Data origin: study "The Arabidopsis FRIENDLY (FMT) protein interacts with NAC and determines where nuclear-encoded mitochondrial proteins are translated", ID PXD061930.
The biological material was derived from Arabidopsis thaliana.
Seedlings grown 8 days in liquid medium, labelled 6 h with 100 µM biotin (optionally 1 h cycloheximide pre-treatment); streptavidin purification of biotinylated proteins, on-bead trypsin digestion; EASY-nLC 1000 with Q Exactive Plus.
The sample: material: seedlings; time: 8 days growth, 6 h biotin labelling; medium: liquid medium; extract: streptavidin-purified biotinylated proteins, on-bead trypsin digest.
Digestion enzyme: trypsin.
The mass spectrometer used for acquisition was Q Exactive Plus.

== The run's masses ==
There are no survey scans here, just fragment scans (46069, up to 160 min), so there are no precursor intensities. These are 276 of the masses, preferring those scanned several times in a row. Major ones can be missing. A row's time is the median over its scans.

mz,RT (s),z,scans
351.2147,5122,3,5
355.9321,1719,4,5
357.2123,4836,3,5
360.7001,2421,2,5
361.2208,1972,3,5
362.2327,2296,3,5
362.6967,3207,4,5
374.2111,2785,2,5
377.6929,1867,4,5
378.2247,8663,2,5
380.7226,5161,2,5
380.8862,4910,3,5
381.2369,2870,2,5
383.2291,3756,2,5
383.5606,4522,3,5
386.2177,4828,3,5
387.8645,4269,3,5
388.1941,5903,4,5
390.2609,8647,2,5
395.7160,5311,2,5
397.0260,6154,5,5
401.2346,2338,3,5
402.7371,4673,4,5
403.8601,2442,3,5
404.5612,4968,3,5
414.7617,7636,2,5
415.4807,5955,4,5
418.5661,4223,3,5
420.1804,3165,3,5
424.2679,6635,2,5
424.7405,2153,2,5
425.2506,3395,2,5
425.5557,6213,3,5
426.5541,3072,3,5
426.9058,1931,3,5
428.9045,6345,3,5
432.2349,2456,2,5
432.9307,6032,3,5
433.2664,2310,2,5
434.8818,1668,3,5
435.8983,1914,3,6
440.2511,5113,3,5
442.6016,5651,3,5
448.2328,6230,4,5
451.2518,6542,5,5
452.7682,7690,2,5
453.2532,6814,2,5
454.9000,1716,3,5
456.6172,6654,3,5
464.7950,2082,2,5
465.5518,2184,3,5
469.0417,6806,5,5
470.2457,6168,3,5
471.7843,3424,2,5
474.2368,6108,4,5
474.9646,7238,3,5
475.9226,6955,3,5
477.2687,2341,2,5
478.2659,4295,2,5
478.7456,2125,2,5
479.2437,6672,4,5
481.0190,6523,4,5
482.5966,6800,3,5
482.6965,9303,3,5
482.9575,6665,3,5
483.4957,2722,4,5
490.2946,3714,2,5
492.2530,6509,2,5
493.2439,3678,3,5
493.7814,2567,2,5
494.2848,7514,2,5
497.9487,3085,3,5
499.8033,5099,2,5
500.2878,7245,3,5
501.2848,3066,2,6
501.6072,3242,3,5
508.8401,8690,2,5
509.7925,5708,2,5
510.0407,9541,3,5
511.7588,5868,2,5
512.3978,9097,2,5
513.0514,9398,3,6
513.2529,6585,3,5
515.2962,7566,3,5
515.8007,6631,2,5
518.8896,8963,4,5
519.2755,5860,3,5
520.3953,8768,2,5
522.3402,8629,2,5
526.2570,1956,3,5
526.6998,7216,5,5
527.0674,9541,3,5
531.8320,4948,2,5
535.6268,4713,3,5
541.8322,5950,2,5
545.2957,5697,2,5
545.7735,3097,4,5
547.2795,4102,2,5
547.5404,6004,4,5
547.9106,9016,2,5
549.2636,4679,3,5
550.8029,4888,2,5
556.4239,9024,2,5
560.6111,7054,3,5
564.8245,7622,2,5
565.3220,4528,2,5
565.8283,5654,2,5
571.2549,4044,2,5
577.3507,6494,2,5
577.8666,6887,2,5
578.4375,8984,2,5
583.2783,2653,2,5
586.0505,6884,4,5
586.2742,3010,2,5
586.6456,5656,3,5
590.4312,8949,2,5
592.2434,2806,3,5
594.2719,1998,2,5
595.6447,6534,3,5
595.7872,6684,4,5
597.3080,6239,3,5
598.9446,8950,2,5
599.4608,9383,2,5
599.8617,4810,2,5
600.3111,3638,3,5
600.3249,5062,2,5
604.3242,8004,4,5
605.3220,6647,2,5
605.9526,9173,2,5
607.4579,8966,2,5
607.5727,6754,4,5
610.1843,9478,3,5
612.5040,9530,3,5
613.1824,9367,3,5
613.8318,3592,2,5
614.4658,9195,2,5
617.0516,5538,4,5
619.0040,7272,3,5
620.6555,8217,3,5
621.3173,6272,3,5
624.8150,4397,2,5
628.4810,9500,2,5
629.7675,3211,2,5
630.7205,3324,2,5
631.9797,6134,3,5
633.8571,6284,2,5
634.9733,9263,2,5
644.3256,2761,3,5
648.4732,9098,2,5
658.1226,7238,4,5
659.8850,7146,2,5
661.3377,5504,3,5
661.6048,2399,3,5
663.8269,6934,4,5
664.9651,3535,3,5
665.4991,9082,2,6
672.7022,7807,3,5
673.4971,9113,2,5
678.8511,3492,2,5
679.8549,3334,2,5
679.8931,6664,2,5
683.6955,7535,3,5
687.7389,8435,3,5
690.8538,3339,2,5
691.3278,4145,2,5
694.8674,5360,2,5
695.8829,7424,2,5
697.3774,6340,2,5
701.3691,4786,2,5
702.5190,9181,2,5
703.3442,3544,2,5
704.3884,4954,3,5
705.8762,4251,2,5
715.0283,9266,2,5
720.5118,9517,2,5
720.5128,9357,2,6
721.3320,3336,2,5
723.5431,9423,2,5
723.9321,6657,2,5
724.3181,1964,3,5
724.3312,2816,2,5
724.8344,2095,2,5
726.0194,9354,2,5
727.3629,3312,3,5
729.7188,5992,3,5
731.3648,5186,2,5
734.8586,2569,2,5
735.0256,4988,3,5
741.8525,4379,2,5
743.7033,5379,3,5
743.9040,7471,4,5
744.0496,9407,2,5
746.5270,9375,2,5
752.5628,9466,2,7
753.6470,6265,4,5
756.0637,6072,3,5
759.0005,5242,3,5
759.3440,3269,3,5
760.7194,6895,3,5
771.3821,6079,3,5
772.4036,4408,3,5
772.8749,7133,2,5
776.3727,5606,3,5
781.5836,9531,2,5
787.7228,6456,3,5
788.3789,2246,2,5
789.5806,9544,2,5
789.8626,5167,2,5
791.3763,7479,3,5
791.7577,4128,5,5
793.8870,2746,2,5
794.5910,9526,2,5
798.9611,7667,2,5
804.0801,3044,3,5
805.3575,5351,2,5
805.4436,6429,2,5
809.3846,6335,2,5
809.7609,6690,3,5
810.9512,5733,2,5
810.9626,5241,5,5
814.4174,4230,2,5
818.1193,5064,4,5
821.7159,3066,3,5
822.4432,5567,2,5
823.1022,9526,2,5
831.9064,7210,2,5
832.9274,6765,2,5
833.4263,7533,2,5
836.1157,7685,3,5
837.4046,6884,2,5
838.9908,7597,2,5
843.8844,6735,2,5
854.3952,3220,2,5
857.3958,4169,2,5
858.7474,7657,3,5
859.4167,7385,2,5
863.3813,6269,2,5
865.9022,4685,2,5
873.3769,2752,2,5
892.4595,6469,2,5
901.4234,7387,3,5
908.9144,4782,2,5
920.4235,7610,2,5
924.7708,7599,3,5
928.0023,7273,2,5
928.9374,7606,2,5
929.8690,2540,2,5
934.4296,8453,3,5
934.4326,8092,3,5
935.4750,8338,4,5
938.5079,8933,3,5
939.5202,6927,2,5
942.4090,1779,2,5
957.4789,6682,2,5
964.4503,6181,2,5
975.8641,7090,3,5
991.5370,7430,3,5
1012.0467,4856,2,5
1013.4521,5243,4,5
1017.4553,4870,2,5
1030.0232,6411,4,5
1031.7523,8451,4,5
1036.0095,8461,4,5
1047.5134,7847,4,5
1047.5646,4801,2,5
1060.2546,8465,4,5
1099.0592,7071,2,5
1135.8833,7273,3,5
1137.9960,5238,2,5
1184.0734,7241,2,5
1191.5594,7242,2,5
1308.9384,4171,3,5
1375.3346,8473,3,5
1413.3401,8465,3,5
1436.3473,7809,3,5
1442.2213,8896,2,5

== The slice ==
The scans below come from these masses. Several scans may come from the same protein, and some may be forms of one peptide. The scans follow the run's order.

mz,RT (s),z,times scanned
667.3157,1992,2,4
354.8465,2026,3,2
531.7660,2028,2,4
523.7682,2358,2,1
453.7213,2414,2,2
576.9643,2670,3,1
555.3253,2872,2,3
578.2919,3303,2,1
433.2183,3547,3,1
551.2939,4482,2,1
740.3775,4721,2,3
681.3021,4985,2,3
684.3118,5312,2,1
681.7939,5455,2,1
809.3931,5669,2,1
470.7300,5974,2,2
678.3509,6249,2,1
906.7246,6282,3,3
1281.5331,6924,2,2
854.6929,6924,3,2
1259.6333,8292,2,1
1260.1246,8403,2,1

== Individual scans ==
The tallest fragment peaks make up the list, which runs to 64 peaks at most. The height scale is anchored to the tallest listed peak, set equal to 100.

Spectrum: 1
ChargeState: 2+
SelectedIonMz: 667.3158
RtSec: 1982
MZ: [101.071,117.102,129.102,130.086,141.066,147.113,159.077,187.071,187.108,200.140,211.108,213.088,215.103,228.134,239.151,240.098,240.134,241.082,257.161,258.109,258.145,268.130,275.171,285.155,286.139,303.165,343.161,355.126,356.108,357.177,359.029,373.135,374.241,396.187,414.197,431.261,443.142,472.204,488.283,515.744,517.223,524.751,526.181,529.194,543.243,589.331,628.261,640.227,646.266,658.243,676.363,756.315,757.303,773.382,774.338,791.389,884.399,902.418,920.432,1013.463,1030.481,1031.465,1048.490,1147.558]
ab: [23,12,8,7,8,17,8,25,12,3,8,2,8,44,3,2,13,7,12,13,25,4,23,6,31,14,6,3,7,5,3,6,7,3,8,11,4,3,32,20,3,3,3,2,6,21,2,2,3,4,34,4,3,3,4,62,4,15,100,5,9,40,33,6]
Proposed peptide: ADVQEDSTGGVQK
Assignment confidence: 0.99
Protein: Protein FREE1 (FREE1, Q9ASS2)
Assignments: 147.113 y1 | 275.171 y2 | 374.241 y3 | 431.261 y4 | 488.283 y5 | 589.331 y6 | 676.363 y7 | 791.389 y8 | 920.432 y9 | 1048.490 y10 | 524.751 y10²⁺ | 1147.558 y11 | 187.071 b2 | 286.139 b3 | 414.197 b4 | 543.243 b5 | 129.102 y1-H2O | 130.086 y1-NH3 | 257.161 y2-H2O | 773.382 y8-H2O | 902.418 y9-H2O | 1030.481 y10-H2O | 1031.465 y10-NH3 | 515.744 y10-H2O²⁺ | 268.130 b3-H2O | 396.187 b4-H2O | 159.077 a2 | 258.145 a3 | 187.108 DV-CO internal | 200.140 VQ-CO internal | 215.103 DV internal | 228.134 VQ internal | 240.098 QE-H2O internal | 258.109 QE internal | 285.155 GVQ internal | 343.161 DVQ internal | 355.126 QED-H2O internal | 357.177 VQE internal | 373.135 QED internal | 472.204 DVQE internal | 101.071 imm. Q

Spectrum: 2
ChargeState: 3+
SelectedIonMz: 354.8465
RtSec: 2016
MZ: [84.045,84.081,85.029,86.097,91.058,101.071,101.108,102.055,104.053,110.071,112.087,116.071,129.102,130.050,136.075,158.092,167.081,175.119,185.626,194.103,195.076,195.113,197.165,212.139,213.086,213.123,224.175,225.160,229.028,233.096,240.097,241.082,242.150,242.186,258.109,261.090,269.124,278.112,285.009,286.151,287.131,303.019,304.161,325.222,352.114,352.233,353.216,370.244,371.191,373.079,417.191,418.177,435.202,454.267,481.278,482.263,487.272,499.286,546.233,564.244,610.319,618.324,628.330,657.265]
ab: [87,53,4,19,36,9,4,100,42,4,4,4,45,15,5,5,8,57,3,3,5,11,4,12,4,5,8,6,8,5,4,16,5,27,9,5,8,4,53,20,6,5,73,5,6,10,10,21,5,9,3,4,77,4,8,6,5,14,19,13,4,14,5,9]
Proposed peptide: KLQEEMER
Assignment confidence: 0.99
Protein: Protein FREE1 (FREE1, Q9ASS2)
Assignments: 175.119 y1 | 304.161 y2 | 435.202 y3 | 564.244 y4 | 242.186 b2 | 370.244 b3 | 185.626 b3²⁺ | 499.286 b4 | 628.330 b5 | 158.092 y1-NH3 | 286.151 y2-H2O | 287.131 y2-NH3 | 417.191 y3-H2O | 418.177 y3-NH3 | 546.233 y4-H2O | 224.175 b2-H2O | 225.160 b2-NH3 | 352.233 b3-H2O | 353.216 b3-NH3 | 481.278 b4-H2O | 482.263 b4-NH3 | 610.319 b5-H2O | 101.108 a1 | 233.096 EM-CO internal | 240.097 QE-H2O internal | 242.150 LQ internal | 258.109 QE internal | 261.090 EM internal | 371.191 LQE internal | 84.045 imm. E-H2O | 84.081 imm. K-NH3 | 86.097 imm. L/I | 101.071 imm. Q | 102.055 imm. E | 104.053 imm. M | 112.087 imm. R-NH3

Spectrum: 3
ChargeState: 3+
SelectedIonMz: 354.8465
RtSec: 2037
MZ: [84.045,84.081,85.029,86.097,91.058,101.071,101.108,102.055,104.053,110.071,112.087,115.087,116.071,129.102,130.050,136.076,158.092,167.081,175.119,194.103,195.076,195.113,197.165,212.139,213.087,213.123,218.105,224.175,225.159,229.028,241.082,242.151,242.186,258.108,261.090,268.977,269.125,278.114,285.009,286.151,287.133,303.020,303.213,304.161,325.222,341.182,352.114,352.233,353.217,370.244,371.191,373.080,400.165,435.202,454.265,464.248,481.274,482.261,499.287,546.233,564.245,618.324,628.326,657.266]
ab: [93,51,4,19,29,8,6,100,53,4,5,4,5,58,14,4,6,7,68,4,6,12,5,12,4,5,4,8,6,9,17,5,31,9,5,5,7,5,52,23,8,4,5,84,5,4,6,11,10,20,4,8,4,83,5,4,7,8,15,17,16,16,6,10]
Same precursor as scan 2 and at about the same time. Shared peaks include that scan's b2, b3, b4, b5, y1, y2, y3 and y4.
Proposed peptide: KLQEEMER
Assignment confidence: 0.99
Protein: Protein FREE1 (FREE1, Q9ASS2)
Assignments: 175.119 y1 | 304.161 y2 | 435.202 y3 | 218.105 y3²⁺ | 564.245 y4 | 242.186 b2 | 370.244 b3 | 499.287 b4 | 628.326 b5 | 158.092 y1-NH3 | 286.151 y2-H2O | 287.133 y2-NH3 | 546.233 y4-H2O | 224.175 b2-H2O | 225.159 b2-NH3 | 352.233 b3-H2O | 353.217 b3-NH3 | 481.274 b4-H2O | 482.261 b4-NH3 | 101.108 a1 | 242.151 LQ internal | 258.108 QE internal | 261.090 EM internal | 371.191 LQE internal | 84.045 imm. E-H2O | 84.081 imm. K-NH3 | 86.097 imm. L/I | 101.071 imm. Q | 102.055 imm. E | 104.053 imm. M | 112.087 imm. R-NH3

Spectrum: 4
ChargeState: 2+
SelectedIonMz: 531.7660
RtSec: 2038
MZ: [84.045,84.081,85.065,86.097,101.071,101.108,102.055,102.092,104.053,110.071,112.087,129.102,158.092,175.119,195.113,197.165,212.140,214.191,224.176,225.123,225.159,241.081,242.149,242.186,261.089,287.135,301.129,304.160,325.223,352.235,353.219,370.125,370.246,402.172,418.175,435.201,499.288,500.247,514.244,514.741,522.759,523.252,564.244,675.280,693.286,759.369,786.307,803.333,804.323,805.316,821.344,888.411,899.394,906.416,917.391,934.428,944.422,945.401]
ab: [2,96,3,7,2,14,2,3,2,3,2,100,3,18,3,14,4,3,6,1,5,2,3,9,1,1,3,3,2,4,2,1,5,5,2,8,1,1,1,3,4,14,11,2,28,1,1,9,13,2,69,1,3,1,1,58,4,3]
Same neutral mass as scan 2, at another charge and at about the same time. Recurring here: scan 2's b2, b3, b4, y1, y2, y3 and y4.
Proposed peptide: KLQEEMER
Assignment confidence: 0.99
Protein: Protein FREE1 (FREE1, Q9ASS2)
Assignments: 175.119 y1 | 304.160 y2 | 435.201 y3 | 564.244 y4 | 693.286 y5 | 821.344 y6 | 934.428 y7 | 242.186 b2 | 370.246 b3 | 499.288 b4 | 759.369 b6 | 888.411 b7 | 158.092 y1-NH3 | 287.135 y2-NH3 | 418.175 y3-NH3 | 675.280 y5-H2O | 803.333 y6-H2O | 804.323 y6-NH3 | 402.172 y6-H2O²⁺ | 224.176 b2-H2O | 225.159 b2-NH3 | 352.235 b3-H2O | 353.219 b3-NH3 | 101.108 a1 | 214.191 a2 | 522.759 parent-H2O²⁺ | 523.252 parent-NH3²⁺ | 242.149 LQ internal | 261.089 EM internal | 84.045 imm. E-H2O | 84.081 imm. K-NH3 | 86.097 imm. L/I | 101.071 imm. Q | 102.055 imm. E | 104.053 imm. M | 112.087 imm. R-NH3

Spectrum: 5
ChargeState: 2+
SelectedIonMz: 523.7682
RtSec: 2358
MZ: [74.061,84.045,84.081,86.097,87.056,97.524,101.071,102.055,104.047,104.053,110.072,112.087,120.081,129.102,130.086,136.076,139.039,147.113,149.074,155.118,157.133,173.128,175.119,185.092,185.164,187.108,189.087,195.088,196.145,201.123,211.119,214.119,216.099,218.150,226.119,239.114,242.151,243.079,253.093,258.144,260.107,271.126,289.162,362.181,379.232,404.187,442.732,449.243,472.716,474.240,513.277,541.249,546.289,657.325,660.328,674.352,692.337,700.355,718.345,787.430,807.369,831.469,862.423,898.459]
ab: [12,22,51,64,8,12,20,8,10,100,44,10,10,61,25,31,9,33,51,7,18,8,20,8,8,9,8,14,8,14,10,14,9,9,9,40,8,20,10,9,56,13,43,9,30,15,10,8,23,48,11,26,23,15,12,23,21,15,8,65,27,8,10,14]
Proposed peptide: MQLQAEQAK
Assignment confidence: 0.99
Protein: Phenylalanine--tRNA ligase beta subunit, cytoplasmic (At1g72550, Q9SGE9)
Assignments: 147.113 y1 | 218.150 y2 | 546.289 y5 | 674.352 y6 | 787.430 y7 | 260.107 b2 | 129.102 y1-H2O | 130.086 y1-NH3 | 201.123 y2-NH3 | 657.325 y6-NH3 | 898.459 y8-NH3 | 449.243 y8-H2O²⁺ | 243.079 b2-NH3 | 84.045 imm. E-H2O | 84.081 imm. K-NH3 | 86.097 imm. L/I | 101.071 imm. Q | 102.055 imm. E | 104.053 imm. M

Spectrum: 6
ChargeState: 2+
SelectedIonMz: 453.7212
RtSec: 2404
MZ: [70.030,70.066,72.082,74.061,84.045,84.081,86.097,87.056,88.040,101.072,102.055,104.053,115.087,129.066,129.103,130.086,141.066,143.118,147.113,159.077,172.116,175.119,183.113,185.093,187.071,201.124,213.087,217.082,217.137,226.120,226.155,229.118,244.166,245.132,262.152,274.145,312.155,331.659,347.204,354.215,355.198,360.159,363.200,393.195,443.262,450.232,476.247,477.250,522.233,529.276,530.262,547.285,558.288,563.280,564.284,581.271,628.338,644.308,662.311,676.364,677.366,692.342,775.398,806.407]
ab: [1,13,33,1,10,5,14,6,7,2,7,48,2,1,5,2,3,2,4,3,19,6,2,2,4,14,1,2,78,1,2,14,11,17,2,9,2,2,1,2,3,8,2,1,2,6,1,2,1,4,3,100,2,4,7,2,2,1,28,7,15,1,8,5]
Proposed peptide: MLDPSTSR
Assignment confidence: 0.99
Protein: Protein FREE1 (FREE1, Q9ASS2)
Assignments: 175.119 y1 | 262.152 y2 | 363.200 y3 | 450.232 y4 | 547.285 y5 | 274.145 y5²⁺ | 662.311 y6 | 331.659 y6²⁺ | 775.398 y7 | 245.132 b2 | 360.159 b3 | 529.276 y5-H2O | 530.262 y5-NH3 | 217.137 a2 | 185.093 PS internal | 213.087 DP internal | 70.066 imm. P | 74.061 imm. T | 86.097 imm. L/I | 88.040 imm. D | 104.053 imm. M
Likely co-fragmented peptide: VELSETAR/2 at m/z 452.74, with 229.118 b2 | 347.204 y3 | 476.247 y4 | 563.280 y5 | 676.364 y6

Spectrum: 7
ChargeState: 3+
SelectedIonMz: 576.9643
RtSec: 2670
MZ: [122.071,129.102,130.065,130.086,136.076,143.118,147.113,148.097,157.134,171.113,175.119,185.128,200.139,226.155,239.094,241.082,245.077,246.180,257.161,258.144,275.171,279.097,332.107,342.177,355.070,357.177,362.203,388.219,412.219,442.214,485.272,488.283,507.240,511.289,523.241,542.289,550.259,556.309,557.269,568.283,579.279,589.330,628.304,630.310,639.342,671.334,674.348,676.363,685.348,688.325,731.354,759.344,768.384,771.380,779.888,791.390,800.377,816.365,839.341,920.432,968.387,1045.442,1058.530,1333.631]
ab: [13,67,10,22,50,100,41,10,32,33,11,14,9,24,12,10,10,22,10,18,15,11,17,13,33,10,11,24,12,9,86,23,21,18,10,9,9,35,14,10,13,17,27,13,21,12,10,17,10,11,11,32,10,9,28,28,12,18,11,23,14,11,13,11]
Against scan 1, this peptide measures about 395.25 Da heavier. The peaks in common include that scan's y1, y2, y5, y6, y7, y8 and y9.
Proposed peptide: AVPKADVQEDSTGGVQK
Assignment confidence: 0.99
Protein: Protein FREE1 (FREE1, Q9ASS2)
Assignments: 147.113 y1 | 275.171 y2 | 488.283 y5 | 589.330 y6 | 676.363 y7 | 791.390 y8 | 920.432 y9 | 1333.631 y13 | 779.888 y15²⁺ | 171.113 b2 | 129.102 y1-H2O | 130.086 y1-NH3 | 257.161 y2-H2O | 258.144 y2-NH3 | 771.380 y15-NH3²⁺ | 143.118 a2 | 332.107 EDS internal | 342.177 GGVQ internal | 357.177 VQE internal | 412.219 PKAD internal | 511.289 PKADV internal | 639.342 PKADVQ internal

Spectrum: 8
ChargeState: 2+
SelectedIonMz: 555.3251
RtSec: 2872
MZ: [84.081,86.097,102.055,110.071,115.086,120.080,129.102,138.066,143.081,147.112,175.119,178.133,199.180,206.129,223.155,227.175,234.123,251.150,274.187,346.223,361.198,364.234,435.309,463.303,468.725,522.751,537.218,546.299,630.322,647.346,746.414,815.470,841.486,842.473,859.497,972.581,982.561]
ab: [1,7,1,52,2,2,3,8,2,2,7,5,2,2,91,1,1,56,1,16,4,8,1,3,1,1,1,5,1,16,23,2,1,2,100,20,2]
Proposed peptide: HILVTGNTVR
Assignment confidence: 0.99
Protein: Probable phosphoinositide phosphatase SAC9 (SAC9, Q7XZU0)
Assignments: 175.119 y1 | 274.187 y2 | 546.299 y5 | 647.346 y6 | 746.414 y7 | 859.497 y8 | 972.581 y9 | 251.150 b2 | 364.234 b3 | 463.303 b4 | 630.322 y6-NH3 | 841.486 y8-H2O | 842.473 y8-NH3 | 346.223 b3-H2O | 223.155 a2 | 435.309 a4 | 199.180 IL-CO internal | 227.175 IL internal | 86.097 imm. L/I | 110.071 imm. H

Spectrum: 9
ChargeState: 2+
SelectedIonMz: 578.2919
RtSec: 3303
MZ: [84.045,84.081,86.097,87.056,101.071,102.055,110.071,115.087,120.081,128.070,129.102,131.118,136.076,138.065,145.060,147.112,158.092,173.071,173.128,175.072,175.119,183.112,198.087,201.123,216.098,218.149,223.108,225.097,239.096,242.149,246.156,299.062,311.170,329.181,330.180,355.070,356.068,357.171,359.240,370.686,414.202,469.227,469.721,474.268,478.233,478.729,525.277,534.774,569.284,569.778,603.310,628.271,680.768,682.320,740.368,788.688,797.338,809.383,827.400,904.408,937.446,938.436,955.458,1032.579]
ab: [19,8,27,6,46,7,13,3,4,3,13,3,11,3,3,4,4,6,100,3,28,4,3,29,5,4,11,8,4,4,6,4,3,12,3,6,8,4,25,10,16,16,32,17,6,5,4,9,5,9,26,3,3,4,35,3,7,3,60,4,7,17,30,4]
Proposed peptide: SLQSHEDLAR
Assignment confidence: 0.99
Protein: Protein FREE1 (FREE1, Q9ASS2)
Assignments: 175.119 y1 | 246.156 y2 | 359.240 y3 | 474.268 y4 | 603.310 y5 | 740.368 y6 | 370.686 y6²⁺ | 827.400 y7 | 414.202 y7²⁺ | 955.458 y8 | 478.233 y8²⁺ | 534.774 y9²⁺ | 201.123 b2 | 329.181 b3 | 682.320 b6 | 797.338 b7 | 158.092 y1-NH3 | 809.383 y7-H2O | 937.446 y8-H2O | 938.436 y8-NH3 | 469.227 y8-H2O²⁺ | 469.721 y8-NH3²⁺ | 183.112 b2-H2O | 311.170 b3-H2O | 173.128 a2 | 569.284 parent-H2O²⁺ | 569.778 parent-NH3²⁺ | 198.087 QS-H2O internal | 216.098 QS internal | 225.097 SH internal | 242.149 LQ internal | 84.045 imm. E-H2O | 86.097 imm. L/I | 101.071 imm. Q | 102.055 imm. E | 110.071 imm. H

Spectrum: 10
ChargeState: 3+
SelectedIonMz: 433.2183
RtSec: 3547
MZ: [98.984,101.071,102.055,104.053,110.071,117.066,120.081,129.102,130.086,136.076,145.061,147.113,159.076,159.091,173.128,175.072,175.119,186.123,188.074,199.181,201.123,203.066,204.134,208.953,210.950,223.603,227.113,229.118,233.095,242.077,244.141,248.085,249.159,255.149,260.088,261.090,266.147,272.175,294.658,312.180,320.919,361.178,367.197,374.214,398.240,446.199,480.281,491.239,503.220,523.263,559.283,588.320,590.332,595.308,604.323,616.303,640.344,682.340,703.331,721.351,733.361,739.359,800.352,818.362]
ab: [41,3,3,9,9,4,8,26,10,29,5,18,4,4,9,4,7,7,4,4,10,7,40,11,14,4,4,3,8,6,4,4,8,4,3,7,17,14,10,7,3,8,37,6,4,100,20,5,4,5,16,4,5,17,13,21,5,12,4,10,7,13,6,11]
Proposed peptide: SRSDLGSDLYGK
Assignment confidence: 0.99
Protein: Protein FREE1 (FREE1, Q9ASS2)
Assignments: 147.113 y1 | 204.134 y2 | 367.197 y3 | 480.281 y4 | 595.308 y5 | 682.340 y6 | 739.359 y7 | 244.141 b2 | 446.199 b4 | 223.603 b4²⁺ | 559.283 b5 | 616.303 b6 | 703.331 b7 | 818.362 b8 | 129.102 y1-H2O | 130.086 y1-NH3 | 186.123 y2-H2O | 721.351 y7-H2O | 361.178 y7-H2O²⁺ | 227.113 b2-NH3 | 800.352 b8-H2O | 117.066 GS-CO internal | 145.061 GS internal | 175.072 SD-CO internal | 201.123 DL-CO internal | 203.066 SD internal | 229.118 DL internal | 242.077 GSD-H2O internal | 260.088 GSD internal | 136.076 imm. Y

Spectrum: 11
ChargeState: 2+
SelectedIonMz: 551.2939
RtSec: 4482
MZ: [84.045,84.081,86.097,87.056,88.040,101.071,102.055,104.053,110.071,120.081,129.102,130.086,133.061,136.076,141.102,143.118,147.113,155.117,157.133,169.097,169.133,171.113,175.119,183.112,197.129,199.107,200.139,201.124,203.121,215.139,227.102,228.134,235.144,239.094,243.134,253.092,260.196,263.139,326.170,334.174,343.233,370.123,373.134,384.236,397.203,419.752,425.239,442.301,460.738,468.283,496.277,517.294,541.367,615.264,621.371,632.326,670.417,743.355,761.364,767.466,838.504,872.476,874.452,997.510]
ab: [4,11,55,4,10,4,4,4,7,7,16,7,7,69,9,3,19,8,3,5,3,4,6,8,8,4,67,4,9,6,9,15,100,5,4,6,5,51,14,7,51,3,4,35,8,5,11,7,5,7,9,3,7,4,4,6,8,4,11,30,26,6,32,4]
Proposed peptide: NILEDQELK
Assignment confidence: 0.99
Protein: Monothiol glutaredoxin-S15, mitochondrial (GRXS15, Q8LBK6)
Assignments: 147.113 y1 | 260.196 y2 | 517.294 y4 | 632.326 y5 | 761.364 y6 | 874.452 y7 | 228.134 b2 | 129.102 y1-H2O | 130.086 y1-NH3 | 743.355 y6-H2O | 87.056 a1 | 200.139 a2 | 373.134 EDQ internal | 84.045 imm. E-H2O | 84.081 imm. K-NH3 | 86.097 imm. L/I | 88.040 imm. D | 101.071 imm. Q | 102.055 imm. E
Likely co-fragmented peptide: YVAPEVVPVK/2 at m/z 550.82, with 263.139 b2 | 334.174 b3 | 343.233 y3 | 442.301 y4 | 541.367 y5 | 670.417 y6 | 767.466 y7 | 838.504 y8

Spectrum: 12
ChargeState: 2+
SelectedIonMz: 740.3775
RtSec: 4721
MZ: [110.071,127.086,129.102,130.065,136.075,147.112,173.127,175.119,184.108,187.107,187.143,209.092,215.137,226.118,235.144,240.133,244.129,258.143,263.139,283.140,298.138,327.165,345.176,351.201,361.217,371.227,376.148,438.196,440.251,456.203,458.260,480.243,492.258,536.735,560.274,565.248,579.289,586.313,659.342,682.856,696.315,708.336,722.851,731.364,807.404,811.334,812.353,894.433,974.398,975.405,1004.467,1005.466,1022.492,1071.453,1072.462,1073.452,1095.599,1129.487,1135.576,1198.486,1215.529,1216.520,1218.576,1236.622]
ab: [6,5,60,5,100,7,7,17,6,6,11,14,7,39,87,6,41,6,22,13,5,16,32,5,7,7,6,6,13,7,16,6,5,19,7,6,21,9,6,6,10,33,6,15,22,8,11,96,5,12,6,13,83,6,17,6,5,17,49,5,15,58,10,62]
Proposed peptide: DKTLQSVESMSVR
Assignment confidence: 0.99
Protein: Probable phosphoinositide phosphatase SAC9 (SAC9, Q7XZU0)
Assignments: 175.119 y1 | 361.217 y3 | 492.258 y4 | 579.289 y5 | 708.336 y6 | 807.404 y7 | 894.433 y8 | 1022.492 y9 | 1135.576 y10 | 1236.622 y11 | 682.856 y12²⁺ | 244.129 b2 | 345.176 b3 | 458.260 b4 | 586.313 b5 | 560.274 b10²⁺ | 1005.466 y9-NH3 | 226.118 b2-H2O | 327.165 b3-H2O | 440.251 b4-H2O | 731.364 parent-H2O²⁺ | 187.107 SV internal | 187.143 TL-CO internal | 215.137 TL internal

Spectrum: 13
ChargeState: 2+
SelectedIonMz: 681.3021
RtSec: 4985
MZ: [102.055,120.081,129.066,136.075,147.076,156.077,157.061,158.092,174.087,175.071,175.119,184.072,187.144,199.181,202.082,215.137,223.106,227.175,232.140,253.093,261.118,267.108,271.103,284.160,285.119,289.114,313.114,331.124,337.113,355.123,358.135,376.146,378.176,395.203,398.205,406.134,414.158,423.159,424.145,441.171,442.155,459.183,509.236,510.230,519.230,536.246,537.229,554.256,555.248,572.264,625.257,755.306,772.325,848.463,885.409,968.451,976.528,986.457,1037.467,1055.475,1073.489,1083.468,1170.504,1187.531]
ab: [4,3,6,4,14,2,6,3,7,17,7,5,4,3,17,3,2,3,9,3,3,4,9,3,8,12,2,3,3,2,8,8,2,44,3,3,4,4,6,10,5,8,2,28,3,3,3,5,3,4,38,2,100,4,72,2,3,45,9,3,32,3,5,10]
Proposed peptide: SSNSTLFDDYGR
Assignment confidence: 0.99
Protein: Protein FREE1 (FREE1, Q9ASS2)
Assignments: 175.119 y1 | 232.140 y2 | 395.203 y3 | 510.230 y4 | 625.257 y5 | 772.325 y6 | 885.409 y7 | 986.457 y8 | 1073.489 y9 | 1187.531 y10 | 175.071 b2 | 289.114 b3 | 376.146 b4 | 158.092 y1-NH3 | 378.176 y3-NH3 | 755.306 y6-NH3 | 968.451 y8-H2O | 1055.475 y9-H2O | 1170.504 y10-NH3 | 157.061 b2-H2O | 271.103 b3-H2O | 358.135 b4-H2O | 459.183 b5-H2O | 572.264 b6-H2O | 147.076 a2 | 261.118 a3 | 174.087 SN-CO internal | 184.072 SN-H2O internal | 187.144 TL-CO internal | 202.082 SN internal | 215.137 TL internal | 120.081 imm. F | 136.075 imm. Y

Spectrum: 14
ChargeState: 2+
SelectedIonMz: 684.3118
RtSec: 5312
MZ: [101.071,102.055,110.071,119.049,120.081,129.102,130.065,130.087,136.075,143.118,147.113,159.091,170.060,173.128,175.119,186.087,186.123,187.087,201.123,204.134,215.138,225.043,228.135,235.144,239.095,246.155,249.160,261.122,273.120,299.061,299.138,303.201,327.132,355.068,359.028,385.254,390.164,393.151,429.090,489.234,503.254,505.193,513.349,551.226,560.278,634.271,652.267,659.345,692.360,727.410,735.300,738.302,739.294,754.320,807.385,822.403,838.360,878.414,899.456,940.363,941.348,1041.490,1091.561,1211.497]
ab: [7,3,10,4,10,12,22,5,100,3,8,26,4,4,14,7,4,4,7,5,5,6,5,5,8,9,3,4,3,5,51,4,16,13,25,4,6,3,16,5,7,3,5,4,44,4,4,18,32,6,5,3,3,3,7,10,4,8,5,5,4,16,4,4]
Proposed peptide: YYYADPYEVGK
Assignment confidence: 0.99
Protein: Probable phosphoinositide phosphatase SAC9 (SAC9, Q7XZU0)
Assignments: 147.113 y1 | 204.134 y2 | 303.201 y3 | 692.360 y6 | 807.385 y7 | 878.414 y8 | 1041.490 y9 | 327.132 b2 | 129.102 y1-H2O | 130.087 y1-NH3 | 186.123 y2-H2O | 299.138 a2 | 390.164 PYE internal | 489.234 PYEV internal | 505.193 DPYE internal | 102.055 imm. E | 136.075 imm. Y

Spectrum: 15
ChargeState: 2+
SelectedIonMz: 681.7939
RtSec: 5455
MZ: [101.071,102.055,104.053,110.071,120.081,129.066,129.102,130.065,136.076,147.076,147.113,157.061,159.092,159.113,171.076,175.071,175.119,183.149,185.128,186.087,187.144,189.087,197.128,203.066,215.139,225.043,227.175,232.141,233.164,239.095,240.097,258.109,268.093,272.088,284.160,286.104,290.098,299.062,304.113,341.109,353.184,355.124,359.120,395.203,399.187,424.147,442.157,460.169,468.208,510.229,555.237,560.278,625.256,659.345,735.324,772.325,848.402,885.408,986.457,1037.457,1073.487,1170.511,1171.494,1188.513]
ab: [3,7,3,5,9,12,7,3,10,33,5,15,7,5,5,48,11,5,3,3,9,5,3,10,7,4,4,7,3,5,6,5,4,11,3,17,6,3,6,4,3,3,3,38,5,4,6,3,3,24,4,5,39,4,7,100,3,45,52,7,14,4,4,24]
Relative to scan 13, this peptide measures about 0.98 Da heavier. Recurring here: that scan's y2, y3, y4, y5, y6, y7, y8 and y9. Shifted by that mass: that scan's b3 to 290.098, y10 to 1188.513.
Proposed peptide: SSN[+0.9840]STLFDDYGR
Assignment confidence: 0.99
Protein: Protein FREE1 (FREE1, Q9ASS2)
Assignments: 175.119 y1 | 232.141 y2 | 395.203 y3 | 510.229 y4 | 625.256 y5 | 772.325 y6 | 885.408 y7 | 986.457 y8 | 1073.487 y9 | 1188.513 y10 | 175.071 b2 | 290.098 b3 | 1170.511 y10-H2O | 1171.494 y10-NH3 | 157.061 b2-H2O | 272.088 b3-H2O | 359.120 b4-H2O | 460.169 b5-H2O | 147.076 a2 | 171.076 ST-H2O internal | 187.144 TL-CO internal | 189.087 ST internal | 197.128 TL-H2O internal | 203.066 SN[+0.9840] internal | 215.139 TL internal | 286.104 N[+0.9840]ST-H2O internal | 304.113 N[+0.9840]ST internal | 120.081 imm. F | 136.076 imm. Y

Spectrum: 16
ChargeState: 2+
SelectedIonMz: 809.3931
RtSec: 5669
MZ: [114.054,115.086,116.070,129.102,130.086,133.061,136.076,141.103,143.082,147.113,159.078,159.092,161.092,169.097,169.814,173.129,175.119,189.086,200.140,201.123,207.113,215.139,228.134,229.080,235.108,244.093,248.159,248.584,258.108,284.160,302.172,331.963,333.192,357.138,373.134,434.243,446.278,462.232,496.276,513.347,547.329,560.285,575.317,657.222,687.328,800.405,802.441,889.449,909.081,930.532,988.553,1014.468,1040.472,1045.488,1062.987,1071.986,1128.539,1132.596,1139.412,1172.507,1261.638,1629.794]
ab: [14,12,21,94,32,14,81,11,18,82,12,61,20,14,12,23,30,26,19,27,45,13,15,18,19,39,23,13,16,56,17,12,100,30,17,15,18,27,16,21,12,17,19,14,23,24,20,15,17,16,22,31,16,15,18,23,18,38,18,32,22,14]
Proposed peptide: [+42.0106]-ADQESDKNIEIWK
Assignment confidence: 0.99
Protein: Eukaryotic peptide chain release factor subunit 1-3 (ERF1-3, P35614)
Assignments: 147.113 y1 | 333.192 y2 | 446.278 y3 | 575.317 y4 | 802.441 y6 | 930.532 y7 | 1132.596 y9 | 1261.638 y10 | 114.054 b1 | 229.080 b2 | 357.138 b3 | 1172.507 b10 | 129.102 y1-H2O | 130.086 y1-NH3 | 373.134 DQE internal | 159.092 imm. W

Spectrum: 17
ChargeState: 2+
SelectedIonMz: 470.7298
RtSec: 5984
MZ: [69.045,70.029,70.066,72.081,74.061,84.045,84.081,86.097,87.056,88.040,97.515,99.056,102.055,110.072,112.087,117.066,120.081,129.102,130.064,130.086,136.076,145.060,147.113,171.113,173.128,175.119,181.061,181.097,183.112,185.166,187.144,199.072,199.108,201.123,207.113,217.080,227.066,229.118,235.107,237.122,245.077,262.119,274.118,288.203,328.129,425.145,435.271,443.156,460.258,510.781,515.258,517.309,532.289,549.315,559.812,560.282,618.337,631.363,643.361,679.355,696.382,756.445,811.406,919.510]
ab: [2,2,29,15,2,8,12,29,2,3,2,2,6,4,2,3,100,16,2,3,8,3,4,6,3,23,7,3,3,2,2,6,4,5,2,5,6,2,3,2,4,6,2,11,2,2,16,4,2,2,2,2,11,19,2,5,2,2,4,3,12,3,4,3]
Proposed peptide: EDFNFLR
Assignment confidence: 0.99
Protein: Probable phosphoinositide phosphatase SAC9 (SAC9, Q7XZU0)
Assignments: 175.119 y1 | 288.203 y2 | 435.271 y3 | 549.315 y4 | 696.382 y5 | 811.406 y6 | 245.077 b2 | 532.289 y4-NH3 | 679.355 y5-NH3 | 227.066 b2-H2O | 102.055 a1 | 217.080 a2 | 262.119 FN internal | 84.045 imm. E-H2O | 86.097 imm. L/I | 87.056 imm. N | 88.040 imm. D | 112.087 imm. R-NH3 | 120.081 imm. F

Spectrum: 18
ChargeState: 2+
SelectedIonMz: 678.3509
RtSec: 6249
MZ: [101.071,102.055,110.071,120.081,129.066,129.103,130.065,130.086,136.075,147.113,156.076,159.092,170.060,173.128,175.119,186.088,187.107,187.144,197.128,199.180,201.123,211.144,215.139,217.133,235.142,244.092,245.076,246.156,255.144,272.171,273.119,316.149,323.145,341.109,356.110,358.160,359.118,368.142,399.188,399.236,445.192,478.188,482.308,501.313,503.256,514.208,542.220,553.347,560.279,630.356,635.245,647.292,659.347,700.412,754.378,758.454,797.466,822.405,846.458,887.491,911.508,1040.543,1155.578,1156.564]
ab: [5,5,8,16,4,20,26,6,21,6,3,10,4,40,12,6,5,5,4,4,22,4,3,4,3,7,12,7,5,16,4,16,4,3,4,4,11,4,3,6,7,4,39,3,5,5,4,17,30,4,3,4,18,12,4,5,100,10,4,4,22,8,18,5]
Proposed peptide: SLDENPFAPIPR
Assignment confidence: 0.99
Protein: Probable phosphoinositide phosphatase SAC9 (SAC9, Q7XZU0)
Assignments: 175.119 y1 | 272.171 y2 | 482.308 y4 | 553.347 y5 | 700.412 y6 | 797.466 y7 | 399.236 y7²⁺ | 911.508 y8 | 1040.543 y9 | 1155.578 y10 | 201.123 b2 | 316.149 b3 | 445.192 b4 | 255.144 y2-NH3 | 173.128 a2 | 211.144 PI internal | 244.092 EN internal | 245.076 DE internal | 341.109 DEN-H2O internal | 358.160 LDE internal | 359.118 DEN internal | 102.055 imm. E | 120.081 imm. F

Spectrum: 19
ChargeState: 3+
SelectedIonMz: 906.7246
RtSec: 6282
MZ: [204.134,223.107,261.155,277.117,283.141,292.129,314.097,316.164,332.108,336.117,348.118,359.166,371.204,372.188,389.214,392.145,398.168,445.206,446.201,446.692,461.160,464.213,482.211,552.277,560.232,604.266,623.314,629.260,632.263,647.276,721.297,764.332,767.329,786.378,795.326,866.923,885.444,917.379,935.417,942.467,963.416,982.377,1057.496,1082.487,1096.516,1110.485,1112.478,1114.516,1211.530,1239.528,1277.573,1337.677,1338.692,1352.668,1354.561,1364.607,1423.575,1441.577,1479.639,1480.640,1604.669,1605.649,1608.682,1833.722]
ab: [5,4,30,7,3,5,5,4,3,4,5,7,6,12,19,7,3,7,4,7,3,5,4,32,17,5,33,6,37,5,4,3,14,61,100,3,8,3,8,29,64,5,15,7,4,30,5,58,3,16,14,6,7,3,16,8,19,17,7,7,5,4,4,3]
Proposed peptide: RSDSGEYPAFEDSYGDGVYAYQGGK
Assignment confidence: 0.99
Protein: Protein FREE1 (FREE1, Q9ASS2)
Assignments: 204.134 y2 | 261.155 y3 | 389.214 y4 | 552.277 y5 | 623.314 y6 | 786.378 y7 | 885.444 y8 | 942.467 y9 | 1057.496 y10 | 1114.516 y11 | 1277.573 y12 | 1364.607 y13 | 1479.639 y14 | 1608.682 y15 | 359.166 b3 | 446.201 b4 | 632.263 b6 | 795.326 b7 | 398.168 b7²⁺ | 446.692 b8²⁺ | 963.416 b9 | 482.211 b9²⁺ | 1110.485 b10 | 1239.528 b11 | 1354.561 b12 | 1441.577 b13 | 721.297 b13²⁺ | 1833.722 b17 | 371.204 y4-H2O | 372.188 y4-NH3 | 1096.516 y11-H2O | 1423.575 b13-H2O | 604.266 a6 | 767.329 a7 | 935.417 a9 | 1082.487 a10 | 1211.530 a11 | 277.117 FE internal | 292.129 YQ internal | 314.097 EDS-H2O internal | 316.164 PAF internal | 332.108 EDS internal | 336.117 YGD internal | 392.145 FED internal | 445.206 PAFE internal | 560.232 PAFED internal | 1480.640 y14 iso1

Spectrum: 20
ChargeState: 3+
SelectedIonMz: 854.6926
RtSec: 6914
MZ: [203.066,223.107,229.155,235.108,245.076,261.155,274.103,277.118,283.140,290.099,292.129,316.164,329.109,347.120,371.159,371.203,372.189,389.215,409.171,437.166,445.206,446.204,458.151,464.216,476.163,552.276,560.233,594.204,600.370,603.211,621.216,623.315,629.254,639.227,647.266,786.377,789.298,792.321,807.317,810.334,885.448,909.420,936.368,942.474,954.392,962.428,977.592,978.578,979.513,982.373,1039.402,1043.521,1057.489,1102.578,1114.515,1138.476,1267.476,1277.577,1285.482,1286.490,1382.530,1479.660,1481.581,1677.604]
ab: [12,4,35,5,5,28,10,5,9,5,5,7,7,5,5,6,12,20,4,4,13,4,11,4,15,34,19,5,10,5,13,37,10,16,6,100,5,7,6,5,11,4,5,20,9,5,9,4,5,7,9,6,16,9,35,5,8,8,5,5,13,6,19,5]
Compared with scan 19, this peptide measures about 156.10 Da lighter. Shared peaks include that scan's y5, y6, y7, y8, y9, y10, y11 and y12. Shifted by that mass: that scan's b3 to 203.066 (b2 here), b4 to 290.099 (b3 here), b6 to 476.163 (b5 here), b7 to 639.227 (b6 here), b9 to 807.317 (b8 here).
Proposed peptide: SDSGEYPAFEDSYGDGVYAYQGGK
Assignment confidence: 0.99
Protein: Protein FREE1 (FREE1, Q9ASS2)
Assignments: 261.155 y3 | 389.215 y4 | 552.276 y5 | 623.315 y6 | 786.377 y7 | 885.448 y8 | 942.474 y9 | 1057.489 y10 | 1114.515 y11 | 1277.577 y12 | 962.428 y18²⁺ | 203.066 b2 | 290.099 b3 | 347.120 b4 | 476.163 b5 | 639.227 b6 | 807.317 b8 | 954.392 b9 | 1285.482 b12 | 1677.604 b16 | 371.203 y4-H2O | 372.189 y4-NH3 | 329.109 b4-H2O | 458.151 b5-H2O | 621.216 b6-H2O | 789.298 b8-H2O | 936.368 b9-H2O | 1267.476 b12-H2O | 235.108 YA internal | 245.076 ED internal | 274.103 SGE internal | 277.118 FE internal | 292.129 YQ internal | 316.164 PAF internal | 437.166 SGEY internal | 445.206 PAFE internal | 560.233 PAFED internal | 647.266 PAFEDS internal | 1286.490 b12 iso1

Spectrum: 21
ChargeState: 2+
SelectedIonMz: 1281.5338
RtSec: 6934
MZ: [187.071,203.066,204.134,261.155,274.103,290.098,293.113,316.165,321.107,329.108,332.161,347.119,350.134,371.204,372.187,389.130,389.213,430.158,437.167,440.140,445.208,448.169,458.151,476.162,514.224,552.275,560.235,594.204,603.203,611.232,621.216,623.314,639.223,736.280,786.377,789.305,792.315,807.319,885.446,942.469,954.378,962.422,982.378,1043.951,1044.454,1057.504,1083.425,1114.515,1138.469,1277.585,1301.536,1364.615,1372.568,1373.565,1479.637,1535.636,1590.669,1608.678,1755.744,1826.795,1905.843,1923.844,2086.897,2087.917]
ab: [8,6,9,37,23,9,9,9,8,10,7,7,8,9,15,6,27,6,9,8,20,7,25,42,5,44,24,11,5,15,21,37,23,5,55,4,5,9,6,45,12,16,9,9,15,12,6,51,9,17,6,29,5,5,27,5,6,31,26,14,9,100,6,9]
Same neutral mass as scan 20, in a different charge state and at about the same time. Shared peaks include that scan's y6, y7, y8, y9, y10, y11, y12 and y18²⁺.
Proposed peptide: SDSGEYPAFEDSYGDGVYAYQGGK
Assignment confidence: 0.99
Protein: Protein FREE1 (FREE1, Q9ASS2)
Assignments: 204.134 y2 | 261.155 y3 | 389.213 y4 | 552.275 y5 | 623.314 y6 | 786.377 y7 | 885.446 y8 | 942.469 y9 | 1057.504 y10 | 1114.515 y11 | 1277.585 y12 | 1364.615 y13 | 1479.637 y14 | 1608.678 y15 | 1755.744 y16 | 1826.795 y17 | 1923.844 y18 | 962.422 y18²⁺ | 2086.897 y19 | 1043.951 y19²⁺ | 203.066 b2 | 290.098 b3 | 347.119 b4 | 476.162 b5 | 639.223 b6 | 736.280 b7 | 807.319 b8 | 954.378 b9 | 1083.425 b10 | 371.204 y4-H2O | 372.187 y4-NH3 | 1590.669 y15-H2O | 1905.843 y18-H2O | 329.108 b4-H2O | 458.151 b5-H2O | 621.216 b6-H2O | 789.305 b8-H2O | 448.169 a5 | 611.232 a6 | 187.071 GE internal | 274.103 SGE internal | 293.113 EY internal | 316.165 PAF internal | 332.161 YPA internal | 350.134 GEY internal | 389.130 DSGE internal | 437.167 SGEY internal | 445.208 PAFE internal | 560.235 PAFED internal | 1044.454 y19²⁺ iso1 | 2087.917 y19 iso1

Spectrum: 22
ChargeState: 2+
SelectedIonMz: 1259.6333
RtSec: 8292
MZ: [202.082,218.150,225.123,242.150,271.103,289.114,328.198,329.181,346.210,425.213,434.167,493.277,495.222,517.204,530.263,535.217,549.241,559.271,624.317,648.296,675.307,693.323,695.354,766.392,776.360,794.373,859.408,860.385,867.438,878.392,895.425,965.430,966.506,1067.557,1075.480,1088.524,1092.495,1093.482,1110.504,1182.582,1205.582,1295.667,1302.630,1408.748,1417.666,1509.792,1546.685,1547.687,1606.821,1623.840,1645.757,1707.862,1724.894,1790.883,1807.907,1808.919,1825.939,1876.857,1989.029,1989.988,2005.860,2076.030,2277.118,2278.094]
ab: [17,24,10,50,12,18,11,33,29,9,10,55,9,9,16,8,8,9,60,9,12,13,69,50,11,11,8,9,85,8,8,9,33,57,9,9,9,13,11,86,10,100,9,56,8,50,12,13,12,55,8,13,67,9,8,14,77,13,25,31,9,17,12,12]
Proposed peptide: LQSNSYTTNTLLDTVTAAMFQAK
Assignment confidence: 0.99
Protein: Protein FREE1 (FREE1, Q9ASS2)
Assignments: 218.150 y2 | 346.210 y3 | 493.277 y4 | 624.317 y5 | 695.354 y6 | 766.392 y7 | 867.438 y8 | 966.506 y9 | 1067.557 y10 | 1182.582 y11 | 1295.667 y12 | 1408.748 y13 | 1509.792 y14 | 1623.840 y15 | 1724.894 y16 | 1825.939 y17 | 2076.030 y19 | 2277.118 y21 | 242.150 b2 | 329.181 b3 | 693.323 b6 | 794.373 b7 | 1110.504 b10 | 328.198 y3-H2O | 1606.821 y15-NH3 | 1707.862 y16-NH3 | 1808.919 y17-NH3 | 225.123 b2-NH3 | 425.213 b4-H2O | 675.307 b6-H2O | 776.360 b7-H2O | 878.392 b8-NH3 | 1092.495 b10-H2O | 1093.482 b10-NH3 | 1205.582 b11-H2O | 202.082 SN internal | 271.103 SNS-H2O internal | 289.114 SNS internal

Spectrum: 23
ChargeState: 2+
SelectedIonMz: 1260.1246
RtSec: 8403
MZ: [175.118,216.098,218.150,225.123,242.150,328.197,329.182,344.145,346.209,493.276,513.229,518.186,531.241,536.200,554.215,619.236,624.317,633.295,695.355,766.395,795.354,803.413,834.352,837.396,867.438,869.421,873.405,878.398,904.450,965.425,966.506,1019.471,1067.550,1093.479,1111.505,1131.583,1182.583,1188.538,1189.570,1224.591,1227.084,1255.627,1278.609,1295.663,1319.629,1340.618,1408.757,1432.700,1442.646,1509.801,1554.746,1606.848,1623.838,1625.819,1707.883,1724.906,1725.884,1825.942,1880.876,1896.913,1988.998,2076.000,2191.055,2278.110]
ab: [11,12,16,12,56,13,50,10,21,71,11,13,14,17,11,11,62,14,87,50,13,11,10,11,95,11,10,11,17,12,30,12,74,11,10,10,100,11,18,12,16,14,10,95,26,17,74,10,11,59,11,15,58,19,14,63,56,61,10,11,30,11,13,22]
Compared with scan 22, the neutral mass is about 0.98 Da heavier. Recurring here: that scan's y10, y11, y12, y13, y14, y15, y16 and y17. Moved by the same mass: that scan's b7 to 795.354, b10 to 1111.505, y21 to 2278.110.
Proposed peptide: LQSN[+0.9840]SYTTNTLLDTVTAAMFQAK
Assignment confidence: 0.95
Protein: Protein FREE1 (FREE1, Q9ASS2)
Assignments: 218.150 y2 | 346.209 y3 | 493.276 y4 | 624.317 y5 | 695.355 y6 | 766.395 y7 | 867.438 y8 | 966.506 y9 | 1067.550 y10 | 1182.583 y11 | 1295.663 y12 | 1408.757 y13 | 1509.801 y14 | 1623.838 y15 | 1724.906 y16 | 1825.942 y17 | 1988.998 y18 | 2191.055 y20 | 2278.110 y21 | 242.150 b2 | 329.182 b3 | 531.241 b5 | 795.354 b7 | 1111.505 b10 | 328.197 y3-H2O | 803.413 y15-H2O²⁺ | 1707.883 y16-NH3 | 225.123 b2-NH3 | 513.229 b5-H2O | 878.398 b8-H2O | 1093.479 b10-H2O | 216.098 QS internal

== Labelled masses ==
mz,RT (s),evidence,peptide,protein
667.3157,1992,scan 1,ADVQEDSTGGVQK,FREE1
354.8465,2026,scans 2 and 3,KLQEEMER,FREE1
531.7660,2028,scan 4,KLQEEMER,FREE1
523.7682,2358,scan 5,MQLQAEQAK,At1g72550
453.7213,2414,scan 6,MLDPSTSR,FREE1
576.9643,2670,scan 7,AVPKADVQEDSTGGVQK,FREE1
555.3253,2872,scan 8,HILVTGNTVR,SAC9
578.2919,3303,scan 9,SLQSHEDLAR,FREE1
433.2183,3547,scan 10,SRSDLGSDLYGK,FREE1
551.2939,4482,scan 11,NILEDQELK,GRXS15
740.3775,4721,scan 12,DKTLQSVESMSVR,SAC9
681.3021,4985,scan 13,SSNSTLFDDYGR,FREE1
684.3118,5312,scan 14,YYYADPYEVGK,SAC9
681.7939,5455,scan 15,SSN[+0.9840]STLFDDYGR,FREE1
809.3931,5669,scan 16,[+42.0106]-ADQESDKNIEIWK,ERF1-3
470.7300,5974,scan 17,EDFNFLR,SAC9
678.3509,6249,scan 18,SLDENPFAPIPR,SAC9
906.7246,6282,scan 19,RSDSGEYPAFEDSYGDGVYAYQGGK,FREE1
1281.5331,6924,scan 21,SDSGEYPAFEDSYGDGVYAYQGGK,FREE1
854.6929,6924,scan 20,SDSGEYPAFEDSYGDGVYAYQGGK,FREE1
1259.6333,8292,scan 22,LQSNSYTTNTLLDTVTAAMFQAK,FREE1
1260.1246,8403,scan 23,LQSN[+0.9840]SYTTNTLLDTVTAAMFQAK,FREE1

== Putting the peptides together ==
- Scans 1, 2, 3, 4, 6, 7, 9, 10, 13, 15, 19, 20, 21, 22 and 23: 10 peptides of Protein FREE1 (FREE1, Q9ASS2). These scans cover residues 216-252, 265-276, 299-315, 343-350, 388-410 and 530-547 of its 601 residues.
- Scans 8, 12, 14, 17 and 18: 5 peptides of Probable phosphoinositide phosphatase SAC9 (SAC9, Q7XZU0). These scans cover residues 1220-1226, 1395-1406, 1424-1446 and 1613-1623 of its 1630 residues.